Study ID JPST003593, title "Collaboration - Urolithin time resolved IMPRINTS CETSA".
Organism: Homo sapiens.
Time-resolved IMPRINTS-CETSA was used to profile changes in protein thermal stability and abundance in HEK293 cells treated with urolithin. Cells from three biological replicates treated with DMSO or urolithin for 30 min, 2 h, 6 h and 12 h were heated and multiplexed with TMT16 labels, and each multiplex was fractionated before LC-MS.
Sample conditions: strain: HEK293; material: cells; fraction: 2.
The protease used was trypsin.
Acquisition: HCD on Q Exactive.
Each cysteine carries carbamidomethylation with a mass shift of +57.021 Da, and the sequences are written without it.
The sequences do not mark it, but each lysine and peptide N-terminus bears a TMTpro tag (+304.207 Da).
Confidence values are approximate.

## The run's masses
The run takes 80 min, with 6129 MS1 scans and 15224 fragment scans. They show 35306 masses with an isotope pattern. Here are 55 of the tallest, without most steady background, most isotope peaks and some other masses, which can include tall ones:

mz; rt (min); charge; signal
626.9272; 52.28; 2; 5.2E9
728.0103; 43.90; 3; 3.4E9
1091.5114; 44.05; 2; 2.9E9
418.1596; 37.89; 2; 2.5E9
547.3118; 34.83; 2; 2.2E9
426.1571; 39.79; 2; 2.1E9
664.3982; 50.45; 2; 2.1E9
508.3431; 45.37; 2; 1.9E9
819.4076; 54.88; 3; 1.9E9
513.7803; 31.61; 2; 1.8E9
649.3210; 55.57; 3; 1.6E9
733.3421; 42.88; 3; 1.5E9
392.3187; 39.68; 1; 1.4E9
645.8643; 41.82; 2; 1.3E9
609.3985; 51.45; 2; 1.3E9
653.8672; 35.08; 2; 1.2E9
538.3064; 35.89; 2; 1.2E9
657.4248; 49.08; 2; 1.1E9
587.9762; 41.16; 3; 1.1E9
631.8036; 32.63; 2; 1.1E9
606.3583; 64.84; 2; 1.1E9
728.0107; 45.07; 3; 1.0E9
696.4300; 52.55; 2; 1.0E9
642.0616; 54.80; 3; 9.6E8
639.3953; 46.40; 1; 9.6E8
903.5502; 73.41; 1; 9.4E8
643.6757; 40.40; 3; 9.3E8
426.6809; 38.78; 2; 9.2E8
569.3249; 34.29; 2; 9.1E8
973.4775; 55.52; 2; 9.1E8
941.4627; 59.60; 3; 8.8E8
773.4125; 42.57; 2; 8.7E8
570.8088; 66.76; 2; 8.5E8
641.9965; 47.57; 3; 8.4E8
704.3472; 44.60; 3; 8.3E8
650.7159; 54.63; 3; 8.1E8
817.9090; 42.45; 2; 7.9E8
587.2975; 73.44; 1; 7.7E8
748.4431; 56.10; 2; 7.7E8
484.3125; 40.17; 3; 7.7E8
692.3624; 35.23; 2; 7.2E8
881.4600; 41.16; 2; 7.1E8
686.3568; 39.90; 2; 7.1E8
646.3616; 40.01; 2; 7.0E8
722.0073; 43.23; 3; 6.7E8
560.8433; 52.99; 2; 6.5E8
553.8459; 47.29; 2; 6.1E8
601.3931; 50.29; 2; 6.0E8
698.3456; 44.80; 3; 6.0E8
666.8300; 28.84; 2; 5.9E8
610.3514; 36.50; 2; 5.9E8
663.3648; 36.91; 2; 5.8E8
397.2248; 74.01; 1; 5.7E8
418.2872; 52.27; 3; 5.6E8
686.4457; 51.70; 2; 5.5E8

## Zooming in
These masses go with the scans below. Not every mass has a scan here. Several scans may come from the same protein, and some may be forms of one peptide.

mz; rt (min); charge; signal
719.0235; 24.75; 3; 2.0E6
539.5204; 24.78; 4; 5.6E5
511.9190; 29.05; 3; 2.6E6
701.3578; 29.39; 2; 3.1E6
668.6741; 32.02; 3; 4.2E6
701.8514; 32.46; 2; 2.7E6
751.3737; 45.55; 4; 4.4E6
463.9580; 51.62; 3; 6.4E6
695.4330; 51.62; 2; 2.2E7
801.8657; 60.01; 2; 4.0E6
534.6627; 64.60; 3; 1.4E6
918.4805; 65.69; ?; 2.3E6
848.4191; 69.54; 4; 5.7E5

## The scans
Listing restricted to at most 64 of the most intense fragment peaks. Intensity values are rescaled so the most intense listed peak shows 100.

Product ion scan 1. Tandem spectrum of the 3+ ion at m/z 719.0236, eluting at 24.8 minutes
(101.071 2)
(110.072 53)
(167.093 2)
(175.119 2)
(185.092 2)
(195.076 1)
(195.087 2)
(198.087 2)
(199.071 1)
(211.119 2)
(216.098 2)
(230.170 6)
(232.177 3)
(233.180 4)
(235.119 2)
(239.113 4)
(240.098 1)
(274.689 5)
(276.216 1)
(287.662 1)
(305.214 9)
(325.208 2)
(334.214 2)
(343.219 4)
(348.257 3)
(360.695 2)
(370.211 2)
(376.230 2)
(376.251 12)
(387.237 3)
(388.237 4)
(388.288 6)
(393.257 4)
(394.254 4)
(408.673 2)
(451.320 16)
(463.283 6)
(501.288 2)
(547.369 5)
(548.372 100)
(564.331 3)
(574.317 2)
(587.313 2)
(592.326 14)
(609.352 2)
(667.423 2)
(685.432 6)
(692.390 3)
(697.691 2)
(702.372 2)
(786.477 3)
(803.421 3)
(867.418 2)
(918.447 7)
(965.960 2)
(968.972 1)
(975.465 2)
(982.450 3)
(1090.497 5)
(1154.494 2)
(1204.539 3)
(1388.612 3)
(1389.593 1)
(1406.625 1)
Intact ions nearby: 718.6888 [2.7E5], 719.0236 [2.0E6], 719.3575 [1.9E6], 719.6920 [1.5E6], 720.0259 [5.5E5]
Fragment matches: {"y1+": 451.320, "y2+": 548.372, "y2++": 274.689, "y3+": 685.432, "y3++": 343.219, "y4+": 786.477, "y6++": 501.288, "y8++": 587.313, "b1+": 376.251, "b2+": 463.283, "b3+": 592.326, "b5+": 867.418, "b6+": 982.450, "b8+": 1154.494, "y3-H2O+": 667.423, "b3-H2O+": 574.317, "b4-H2O+": 702.372, "b5-CH4SO+": 803.421, "b6-CH4SO+": 918.447, "b7-CH4SO+": 975.465, "b8-CH4SO+": 1090.497, "b9-CH4SO+": 1204.539, "a1+": 348.257, "a3+": 564.331, "precursor-CH4SO+++": 697.691, "NT-H2O internal": 198.087, "TH-CO internal": 211.119, "NT internal": 216.098, "HP internal": 235.119, "TH internal": 239.113, "imm Q": 101.071, "imm H": 110.072, "cleaved tag": 305.214}
Peptide call: ASEQM[+15.9949]DGDNTTHPK (prob. 0.99)

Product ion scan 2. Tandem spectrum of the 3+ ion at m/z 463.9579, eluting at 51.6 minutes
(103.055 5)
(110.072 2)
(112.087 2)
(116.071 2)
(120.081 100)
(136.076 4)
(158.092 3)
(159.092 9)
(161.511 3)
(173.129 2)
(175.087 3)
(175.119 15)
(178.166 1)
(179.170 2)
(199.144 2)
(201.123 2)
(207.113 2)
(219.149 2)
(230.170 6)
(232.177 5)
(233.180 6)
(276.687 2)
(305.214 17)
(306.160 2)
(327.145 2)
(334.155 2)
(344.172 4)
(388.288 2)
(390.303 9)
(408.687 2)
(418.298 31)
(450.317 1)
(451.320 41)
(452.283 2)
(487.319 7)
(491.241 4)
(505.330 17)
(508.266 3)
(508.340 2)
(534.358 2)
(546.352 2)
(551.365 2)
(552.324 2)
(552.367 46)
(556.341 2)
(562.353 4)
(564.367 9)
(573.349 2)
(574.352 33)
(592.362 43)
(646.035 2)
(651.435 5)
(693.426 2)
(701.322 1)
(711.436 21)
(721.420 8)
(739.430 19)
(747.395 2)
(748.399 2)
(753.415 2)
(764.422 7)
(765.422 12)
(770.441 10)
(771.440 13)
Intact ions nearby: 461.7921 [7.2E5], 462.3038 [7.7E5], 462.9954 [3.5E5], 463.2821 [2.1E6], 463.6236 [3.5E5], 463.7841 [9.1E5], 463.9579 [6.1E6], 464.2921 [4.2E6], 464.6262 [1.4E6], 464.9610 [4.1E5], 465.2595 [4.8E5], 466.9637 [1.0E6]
Fragment matches: {"y1+": 451.320, "y2+": 552.367, "y2++": 276.687, "y3+": 651.435, "b1+": 418.298, "b2+": 505.330, "b3+": 592.362, "b4+": 739.430, "y2-H2O+": 534.358, "b2-H2O+": 487.319, "b3-H2O+": 574.352, "b4-H2O+": 721.420, "a1+": 390.303, "a3+": 564.367, "a4+": 711.436, "VT-CO internal": 173.129, "VT internal": 201.123, "imm F": 120.081, "cleaved tag": 305.214}
Peptide call: LSSFVTK (prob. 0.95)

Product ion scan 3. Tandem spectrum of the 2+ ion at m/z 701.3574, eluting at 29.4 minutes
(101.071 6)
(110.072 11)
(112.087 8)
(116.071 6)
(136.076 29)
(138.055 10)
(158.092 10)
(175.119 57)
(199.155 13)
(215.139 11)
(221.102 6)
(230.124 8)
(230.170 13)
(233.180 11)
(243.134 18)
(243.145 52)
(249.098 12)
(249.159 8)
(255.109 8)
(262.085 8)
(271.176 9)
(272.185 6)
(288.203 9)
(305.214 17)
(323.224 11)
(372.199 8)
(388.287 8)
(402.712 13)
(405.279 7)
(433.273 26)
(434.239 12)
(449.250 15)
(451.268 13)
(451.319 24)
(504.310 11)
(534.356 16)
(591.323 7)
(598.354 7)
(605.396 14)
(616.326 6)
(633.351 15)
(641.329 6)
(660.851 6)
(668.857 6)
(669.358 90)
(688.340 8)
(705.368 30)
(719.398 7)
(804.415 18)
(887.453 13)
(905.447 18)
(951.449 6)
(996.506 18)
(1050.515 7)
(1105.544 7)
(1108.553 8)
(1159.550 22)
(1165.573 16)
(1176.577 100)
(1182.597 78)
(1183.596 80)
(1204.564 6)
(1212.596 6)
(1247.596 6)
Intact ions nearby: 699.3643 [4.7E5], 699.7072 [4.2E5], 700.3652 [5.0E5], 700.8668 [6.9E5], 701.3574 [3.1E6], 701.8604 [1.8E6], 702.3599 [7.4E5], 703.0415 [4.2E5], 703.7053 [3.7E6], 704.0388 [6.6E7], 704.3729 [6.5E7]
Fragment matches: {"y1+": 175.119, "y2+": 288.203, "y3+": 451.268, "b1+": 433.273, "b2+": 504.310, "b3+": 633.351, "b5+": 804.415, "b6+": 951.449, "y1-NH3+": 158.092, "y2-NH3+": 271.176, "y3-NH3+": 434.239, "y5-CH4SO+": 591.323, "y6-CH4SO+": 705.368, "y8-CH4SO+": 905.447, "b3-NH3+": 616.326, "b6-CH4SO+": 887.453, "b7-CH4SO+": 1050.515, "a1+": 405.279, "precursor-CH4SO++": 669.358, "imm Q": 101.071, "imm R-NH3": 112.087, "imm Y": 136.076, "cleaved tag": 305.214}
Peptide call: QAENGM[+15.9949]YIR (prob. 0.99)

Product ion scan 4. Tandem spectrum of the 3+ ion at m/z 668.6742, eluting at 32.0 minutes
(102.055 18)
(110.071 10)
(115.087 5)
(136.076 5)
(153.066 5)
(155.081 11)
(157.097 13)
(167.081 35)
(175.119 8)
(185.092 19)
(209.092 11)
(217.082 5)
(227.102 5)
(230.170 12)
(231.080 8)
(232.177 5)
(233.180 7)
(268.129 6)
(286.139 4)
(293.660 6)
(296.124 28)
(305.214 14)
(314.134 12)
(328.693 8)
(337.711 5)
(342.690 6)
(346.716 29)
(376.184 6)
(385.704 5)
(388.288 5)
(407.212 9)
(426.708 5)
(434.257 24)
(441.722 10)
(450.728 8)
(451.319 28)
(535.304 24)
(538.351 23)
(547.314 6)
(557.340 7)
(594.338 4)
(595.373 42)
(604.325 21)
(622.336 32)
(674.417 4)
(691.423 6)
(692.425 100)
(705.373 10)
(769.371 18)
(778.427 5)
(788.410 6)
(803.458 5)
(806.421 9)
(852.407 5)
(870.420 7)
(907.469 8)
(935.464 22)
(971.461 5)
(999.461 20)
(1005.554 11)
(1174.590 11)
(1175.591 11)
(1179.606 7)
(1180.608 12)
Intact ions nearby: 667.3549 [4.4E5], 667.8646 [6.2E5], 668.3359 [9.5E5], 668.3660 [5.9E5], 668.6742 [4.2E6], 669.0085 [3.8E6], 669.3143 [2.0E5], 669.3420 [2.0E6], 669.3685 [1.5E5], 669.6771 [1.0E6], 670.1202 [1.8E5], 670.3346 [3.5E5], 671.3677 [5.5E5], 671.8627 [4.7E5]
Fragment matches: {"y1+": 451.319, "y2+": 538.351, "y3+": 595.373, "y4+": 692.425, "y4++": 346.716, "y7+": 1005.554, "b1+": 434.257, "b2+": 535.304, "b3+": 622.336, "b4+": 769.371, "b5+": 870.420, "b6+": 999.461, "y4-H2O+": 674.417, "y4-H2O++": 337.711, "y5-H2O+": 803.458, "b3-H2O+": 604.325, "b4-CH4SO+": 705.373, "b5-CH4SO+": 806.421, "b5-H2O+": 852.407, "b6-CH4SO+": 935.464, "a3+": 594.338, "a6+": 971.461, "PG internal": 155.081, "PS-CO internal": 157.097, "PS-H2O internal": 167.081, "PS internal": 185.092, "EP-H2O internal": 209.092, "SE internal": 217.082, "EP internal": 227.102, "EPS-H2O internal": 296.124, "EPS internal": 314.134, "imm E": 102.055, "cleaved tag": 305.214}
Peptide call: ETSM[+15.9949]TEPSEPGSK (prob. 0.99)

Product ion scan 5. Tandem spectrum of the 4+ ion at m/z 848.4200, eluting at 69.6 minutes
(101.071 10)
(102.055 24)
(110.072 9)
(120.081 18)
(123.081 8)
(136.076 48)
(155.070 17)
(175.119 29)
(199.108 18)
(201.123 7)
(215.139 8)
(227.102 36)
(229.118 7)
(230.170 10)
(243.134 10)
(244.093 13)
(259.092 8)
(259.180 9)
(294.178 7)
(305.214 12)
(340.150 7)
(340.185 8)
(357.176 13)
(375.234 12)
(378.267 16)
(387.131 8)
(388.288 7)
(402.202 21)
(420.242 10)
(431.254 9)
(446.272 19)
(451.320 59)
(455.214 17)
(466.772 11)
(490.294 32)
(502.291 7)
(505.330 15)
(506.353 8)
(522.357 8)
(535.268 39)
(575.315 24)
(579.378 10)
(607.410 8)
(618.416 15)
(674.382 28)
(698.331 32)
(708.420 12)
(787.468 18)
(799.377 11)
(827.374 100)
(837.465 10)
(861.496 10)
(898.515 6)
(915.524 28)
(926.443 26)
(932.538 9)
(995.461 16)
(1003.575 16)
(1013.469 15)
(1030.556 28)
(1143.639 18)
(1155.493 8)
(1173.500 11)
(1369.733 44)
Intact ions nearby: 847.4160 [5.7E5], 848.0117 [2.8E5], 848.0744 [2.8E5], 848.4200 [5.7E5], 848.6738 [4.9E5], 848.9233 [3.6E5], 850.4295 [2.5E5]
Fragment matches: {"y1+": 451.320, "y2+": 579.378, "y3+": 708.420, "y4+": 837.465, "b2+": 505.330, "b3+": 618.416, "b5+": 861.496, "b6+": 932.538, "b7+": 1003.575, "y5-H2O++": 466.772, "imm Q": 101.071, "imm E": 102.055, "imm F": 120.081, "cleaved tag": 305.214}
Peptide call: SLLQDAAIEEVEM[+15.9949]EDFDANIEEQK (prob. 0.90)

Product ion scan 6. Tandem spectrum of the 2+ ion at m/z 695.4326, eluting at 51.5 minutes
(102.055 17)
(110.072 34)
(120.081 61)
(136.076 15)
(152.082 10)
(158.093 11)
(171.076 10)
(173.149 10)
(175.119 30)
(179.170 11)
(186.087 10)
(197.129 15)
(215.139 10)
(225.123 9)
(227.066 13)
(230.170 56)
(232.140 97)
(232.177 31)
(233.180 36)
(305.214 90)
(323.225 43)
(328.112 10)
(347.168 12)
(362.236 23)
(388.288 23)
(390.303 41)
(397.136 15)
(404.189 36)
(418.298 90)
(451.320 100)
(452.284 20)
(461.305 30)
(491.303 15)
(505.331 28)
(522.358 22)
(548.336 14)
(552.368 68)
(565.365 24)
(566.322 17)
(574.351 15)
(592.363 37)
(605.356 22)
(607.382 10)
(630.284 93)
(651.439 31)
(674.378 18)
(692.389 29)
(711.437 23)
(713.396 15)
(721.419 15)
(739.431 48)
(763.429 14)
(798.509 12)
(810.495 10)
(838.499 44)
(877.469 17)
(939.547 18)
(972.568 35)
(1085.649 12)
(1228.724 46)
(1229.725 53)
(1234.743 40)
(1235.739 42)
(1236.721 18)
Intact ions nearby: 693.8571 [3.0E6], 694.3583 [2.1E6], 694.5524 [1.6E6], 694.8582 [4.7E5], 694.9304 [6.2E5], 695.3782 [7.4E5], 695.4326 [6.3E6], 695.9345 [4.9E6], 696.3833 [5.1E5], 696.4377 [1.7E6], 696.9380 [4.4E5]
Same neutral mass as scan 2, in a different charge state and at about the same time. Recurring here: that scan's b1+, b2+, b3+, b4+, y1+, y2+ and y3+.
Fragment matches: {"y1+": 451.320, "y2+": 552.368, "y3+": 651.439, "y4+": 798.509, "y6+": 972.568, "b1+": 418.298, "b2+": 505.331, "b3+": 592.363, "b4+": 739.431, "b5+": 838.499, "b6+": 939.547, "b3-H2O+": 574.351, "b4-H2O+": 721.419, "a1+": 390.303, "a4+": 711.437, "imm F": 120.081, "cleaved tag": 305.214}
Peptide call: LSSFVTK (prob. 0.99)

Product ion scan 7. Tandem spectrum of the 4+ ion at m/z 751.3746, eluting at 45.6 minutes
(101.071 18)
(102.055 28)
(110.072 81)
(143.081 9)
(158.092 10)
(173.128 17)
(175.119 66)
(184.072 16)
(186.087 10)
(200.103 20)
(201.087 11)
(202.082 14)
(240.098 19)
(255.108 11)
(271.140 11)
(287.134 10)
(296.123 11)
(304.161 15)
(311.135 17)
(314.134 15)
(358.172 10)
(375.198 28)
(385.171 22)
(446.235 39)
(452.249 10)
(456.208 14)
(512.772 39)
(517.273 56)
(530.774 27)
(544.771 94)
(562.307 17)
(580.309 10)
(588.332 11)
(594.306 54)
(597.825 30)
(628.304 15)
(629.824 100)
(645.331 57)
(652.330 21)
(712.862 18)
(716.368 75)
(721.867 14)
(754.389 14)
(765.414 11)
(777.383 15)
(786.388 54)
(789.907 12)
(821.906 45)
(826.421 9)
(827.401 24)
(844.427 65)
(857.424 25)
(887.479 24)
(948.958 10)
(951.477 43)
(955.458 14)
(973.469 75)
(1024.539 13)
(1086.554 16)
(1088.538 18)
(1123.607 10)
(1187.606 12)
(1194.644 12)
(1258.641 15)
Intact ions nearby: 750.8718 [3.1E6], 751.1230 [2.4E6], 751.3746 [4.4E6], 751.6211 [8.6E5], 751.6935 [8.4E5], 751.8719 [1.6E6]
Fragment matches: {"y1+": 175.119, "y2+": 304.161, "y3+": 375.198, "y4+": 446.235, "y5+": 517.273, "y6+": 645.331, "y7+": 716.368, "y8+": 844.427, "y9+": 973.469, "y10+": 1086.554, "b1+": 452.249, "b3+": 652.330, "b4+": 765.414, "b6+": 951.477, "b7+": 1088.538, "b7++": 544.771, "b8+": 1187.606, "b8++": 594.306, "b9+": 1258.641, "b9++": 629.824, "b11++": 721.867, "b12++": 786.388, "b13++": 821.906, "b14++": 857.424, "y1-NH3+": 158.092, "y2-NH3+": 287.134, "y3-NH3+": 358.172, "y6-NH3+": 628.304, "y8-H2O+": 826.421, "y8-NH3+": 827.401, "y9-H2O+": 955.458, "b3-CH4SO+": 588.332, "b6-CH4SO+": 887.479, "b7-CH4SO+": 1024.539, "b8-CH4SO+": 1123.607, "b9-CH4SO+": 1194.644, "b11-H2O++": 712.862, "b12-H2O++": 777.383, "b16-H2O++": 948.958, "AA internal": 143.081, "NS-H2O internal": 184.072, "AN internal": 186.087, "QA internal": 200.103, "AE internal": 201.087, "NS internal": 202.082, "AQA internal": 271.140, "PSE-H2O internal": 296.123, "PSE internal": 314.134, "APSE internal": 385.171, "PSEAA internal": 456.208, "imm Q": 101.071, "imm E": 102.055, "imm H": 110.072}
Peptide call: M[+15.9949]AEIGEHVAPSEAANSLEQAQAAAER picked at isotope +2 (prob. 0.99)

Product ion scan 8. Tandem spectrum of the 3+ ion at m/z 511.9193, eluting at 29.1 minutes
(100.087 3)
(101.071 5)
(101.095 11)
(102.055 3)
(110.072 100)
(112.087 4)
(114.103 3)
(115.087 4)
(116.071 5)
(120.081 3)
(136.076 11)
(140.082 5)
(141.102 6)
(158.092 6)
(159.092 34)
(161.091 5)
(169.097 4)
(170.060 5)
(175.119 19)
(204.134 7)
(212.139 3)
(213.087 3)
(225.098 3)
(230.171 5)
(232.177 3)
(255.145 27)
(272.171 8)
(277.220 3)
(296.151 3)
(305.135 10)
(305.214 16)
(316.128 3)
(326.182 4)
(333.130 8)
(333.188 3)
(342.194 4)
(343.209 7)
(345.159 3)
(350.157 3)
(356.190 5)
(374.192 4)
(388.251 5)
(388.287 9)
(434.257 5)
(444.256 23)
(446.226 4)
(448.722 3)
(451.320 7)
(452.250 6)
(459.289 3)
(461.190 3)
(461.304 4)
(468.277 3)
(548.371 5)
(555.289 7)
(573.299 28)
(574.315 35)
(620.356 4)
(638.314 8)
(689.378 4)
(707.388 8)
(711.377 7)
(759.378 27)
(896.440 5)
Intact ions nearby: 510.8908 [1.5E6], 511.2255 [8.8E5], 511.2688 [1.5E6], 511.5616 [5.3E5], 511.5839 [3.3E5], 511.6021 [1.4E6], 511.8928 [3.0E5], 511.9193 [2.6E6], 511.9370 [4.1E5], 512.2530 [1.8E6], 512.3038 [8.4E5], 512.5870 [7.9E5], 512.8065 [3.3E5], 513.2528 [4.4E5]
Fragment matches: {"y1+": 175.119, "y2+": 272.171, "y3+": 343.209, "y4+": 444.256, "y5+": 573.299, "y6+": 759.378, "y7+": 896.440, "y7++": 448.722, "b1+": 452.250, "b3+": 638.314, "y1-NH3+": 158.092, "y2-NH3+": 255.145, "y3-NH3+": 326.182, "y5-H2O+": 555.289, "b2-CH4SO+": 459.289, "b3-CH4SO+": 574.315, "b4-CH4SO+": 711.377, "AP-CO internal": 141.102, "AP internal": 169.097, "WE internal": 316.128, "imm E": 102.055, "imm H": 110.072, "imm R-NH3": 112.087, "imm W": 159.092, "cleaved tag": 305.214}
Peptide call: M[+15.9949]ADHWETAPR (prob. 0.99)

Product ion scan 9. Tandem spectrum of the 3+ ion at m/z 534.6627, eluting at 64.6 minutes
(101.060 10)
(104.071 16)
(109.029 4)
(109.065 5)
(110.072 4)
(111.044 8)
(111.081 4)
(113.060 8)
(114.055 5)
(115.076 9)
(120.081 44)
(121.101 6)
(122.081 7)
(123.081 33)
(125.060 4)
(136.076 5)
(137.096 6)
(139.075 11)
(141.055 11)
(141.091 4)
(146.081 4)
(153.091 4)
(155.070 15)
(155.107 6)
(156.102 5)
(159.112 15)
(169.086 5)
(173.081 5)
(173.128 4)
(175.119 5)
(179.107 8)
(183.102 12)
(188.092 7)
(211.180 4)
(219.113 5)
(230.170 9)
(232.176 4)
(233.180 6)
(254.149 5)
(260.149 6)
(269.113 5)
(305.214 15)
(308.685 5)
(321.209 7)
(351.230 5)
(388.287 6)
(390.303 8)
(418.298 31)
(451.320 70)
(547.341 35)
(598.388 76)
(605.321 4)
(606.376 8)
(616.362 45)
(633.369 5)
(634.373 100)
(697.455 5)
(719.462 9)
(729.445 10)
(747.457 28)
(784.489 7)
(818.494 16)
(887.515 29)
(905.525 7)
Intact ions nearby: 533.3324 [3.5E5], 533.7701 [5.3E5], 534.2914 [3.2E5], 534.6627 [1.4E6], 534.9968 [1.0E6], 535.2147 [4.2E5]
Fragment matches: {"y1+": 451.320, "y2+": 598.388, "y3+": 697.455, "y4+": 784.489, "b1+": 418.298, "b2+": 547.341, "b3+": 634.373, "b4+": 747.457, "b5+": 818.494, "b6+": 905.525, "b3-H2O+": 616.362, "b4-H2O+": 729.445, "b6-H2O+": 887.515, "a1+": 390.303, "a3+": 606.376, "a4+": 719.462, "imm F": 120.081, "cleaved tag": 305.214}
Peptide call: LESIASVFK (prob. 0.99)

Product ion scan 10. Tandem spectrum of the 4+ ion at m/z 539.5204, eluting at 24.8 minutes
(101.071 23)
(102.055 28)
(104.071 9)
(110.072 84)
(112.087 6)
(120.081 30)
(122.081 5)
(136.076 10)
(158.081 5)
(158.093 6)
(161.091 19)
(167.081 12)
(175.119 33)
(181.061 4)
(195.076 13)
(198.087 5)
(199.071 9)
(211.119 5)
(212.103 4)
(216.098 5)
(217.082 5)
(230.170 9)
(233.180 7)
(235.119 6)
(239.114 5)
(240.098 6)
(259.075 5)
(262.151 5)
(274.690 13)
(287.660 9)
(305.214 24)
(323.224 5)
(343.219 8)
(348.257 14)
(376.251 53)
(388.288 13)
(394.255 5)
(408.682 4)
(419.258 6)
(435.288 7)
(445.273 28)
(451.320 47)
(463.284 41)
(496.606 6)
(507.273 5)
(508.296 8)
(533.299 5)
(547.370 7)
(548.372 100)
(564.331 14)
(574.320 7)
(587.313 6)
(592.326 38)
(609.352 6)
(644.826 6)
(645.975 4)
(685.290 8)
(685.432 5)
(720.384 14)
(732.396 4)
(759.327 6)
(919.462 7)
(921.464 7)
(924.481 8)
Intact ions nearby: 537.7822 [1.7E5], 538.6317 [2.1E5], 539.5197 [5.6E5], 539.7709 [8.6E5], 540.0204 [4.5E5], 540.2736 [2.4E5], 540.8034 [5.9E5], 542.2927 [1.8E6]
Same neutral mass as scan 1, in a different charge state and at about the same time. The peaks in common include that scan's b2+, b3+, y1+, y2+, y2++, y3+, y3++ and y8++.
Fragment matches: {"y1+": 451.320, "y2+": 548.372, "y2++": 274.690, "y3+": 685.432, "y3++": 343.219, "y8++": 587.313, "y9++": 644.826, "b1+": 376.251, "b2+": 463.284, "b3+": 592.326, "b4+": 720.384, "b2-H2O+": 445.273, "b3-H2O+": 574.320, "a1+": 348.257, "a2+": 435.288, "a3+": 564.331, "NT-H2O internal": 198.087, "SE-H2O internal": 199.071, "TH-CO internal": 211.119, "NT internal": 216.098, "SE internal": 217.082, "HP internal": 235.119, "TH internal": 239.114, "imm Q": 101.071, "imm E": 102.055, "imm H": 110.072, "cleaved tag": 305.214}
Peptide call: ASEQM[+15.9949]DGDNTTHPK (prob. 0.99)

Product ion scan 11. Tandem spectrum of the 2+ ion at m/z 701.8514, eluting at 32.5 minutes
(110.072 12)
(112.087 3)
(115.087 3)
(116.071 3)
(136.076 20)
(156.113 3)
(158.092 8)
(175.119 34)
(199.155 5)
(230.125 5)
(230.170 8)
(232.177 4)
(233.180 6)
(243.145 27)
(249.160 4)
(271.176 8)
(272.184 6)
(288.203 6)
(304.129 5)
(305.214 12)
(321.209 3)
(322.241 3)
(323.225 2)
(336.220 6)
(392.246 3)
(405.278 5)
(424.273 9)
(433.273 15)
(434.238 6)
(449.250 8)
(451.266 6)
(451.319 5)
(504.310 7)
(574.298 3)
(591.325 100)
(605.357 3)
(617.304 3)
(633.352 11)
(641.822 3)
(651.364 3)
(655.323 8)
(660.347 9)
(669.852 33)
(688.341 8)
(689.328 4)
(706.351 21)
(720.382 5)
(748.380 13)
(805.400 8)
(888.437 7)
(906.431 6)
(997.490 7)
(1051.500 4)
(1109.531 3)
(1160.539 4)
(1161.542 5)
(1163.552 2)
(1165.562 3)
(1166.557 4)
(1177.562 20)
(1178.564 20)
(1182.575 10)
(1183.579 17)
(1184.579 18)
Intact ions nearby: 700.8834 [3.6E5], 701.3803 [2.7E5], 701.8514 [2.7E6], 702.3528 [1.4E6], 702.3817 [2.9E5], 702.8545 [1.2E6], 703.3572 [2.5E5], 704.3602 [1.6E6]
Relative to scan 3, the neutral mass is about 0.99 Da heavier. Recurring here: that scan's b1+, b2+, b3+, y1+, y2+ and y3+. Moved by the same mass: scan 3's b5+ to 805.400.
Fragment matches: {"y1+": 175.119, "y2+": 288.203, "y3+": 451.266, "y5+": 655.323, "b1+": 433.273, "b2+": 504.310, "b3+": 633.352, "b4+": 748.380, "b5+": 805.400, "y1-NH3+": 158.092, "y2-NH3+": 271.176, "y3-NH3+": 434.238, "y5-CH4SO+": 591.325, "y6-CH4SO+": 706.351, "y8-CH4SO+": 906.431, "b6-CH4SO+": 888.437, "b7-CH4SO+": 1051.500, "a1+": 405.278, "a3+": 605.357, "a4+": 720.382, "precursor-CH4SO++": 669.852, "imm R-NH3": 112.087, "imm Y": 136.076, "cleaved tag": 305.214}
Peptide call: QAEN[+0.9840]GM[+15.9949]YIR (prob. 0.99)

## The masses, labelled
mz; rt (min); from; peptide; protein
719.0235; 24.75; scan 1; ASEQM[+15.9949]DGDNTTHPK; GPATCH8
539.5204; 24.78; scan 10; ASEQM[+15.9949]DGDNTTHPK; GPATCH8
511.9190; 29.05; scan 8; M[+15.9949]ADHWETAPR; YLPM1
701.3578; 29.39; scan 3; QAENGM[+15.9949]YIR; CAD
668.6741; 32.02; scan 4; ETSM[+15.9949]TEPSEPGSK; GPATCH8
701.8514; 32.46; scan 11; QAEN[+0.9840]GM[+15.9949]YIR; CAD
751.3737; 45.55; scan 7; M[+15.9949]AEIGEHVAPSEAANSLEQAQAAAER picked at isotope +2; CAD
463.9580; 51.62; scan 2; LSSFVTK; CAD (or a close relative)
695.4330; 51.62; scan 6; LSSFVTK; CAD (or a close relative)
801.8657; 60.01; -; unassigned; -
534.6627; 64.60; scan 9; LESIASVFK; GPATCH8
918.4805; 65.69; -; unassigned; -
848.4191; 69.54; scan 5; SLLQDAAIEEVEM[+15.9949]EDFDANIEEQK; YLPM1

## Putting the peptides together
- Scans 1, 4, 9 and 10: 3 peptides of G patch domain-containing protein 8 (GPATCH8, Q9UKJ3). These scans cover residues 312-320, 416-429 and 467-479 of its 1502 residues.
- Scans 2, 3, 6, 7 and 11: 3 peptides of Multifunctional protein CAD (CAD, P27708). These scans cover residues 522-547, 1405-1411 and 2206-2214 of its 2225 residues. 1 of the peptides could also come from a close relative.
- Scans 5 and 8: 2 peptides of YLP motif-containing protein 1 (YLPM1, P49750). These scans cover residues 1983-1992 and 2001-2024 of its 2146 residues.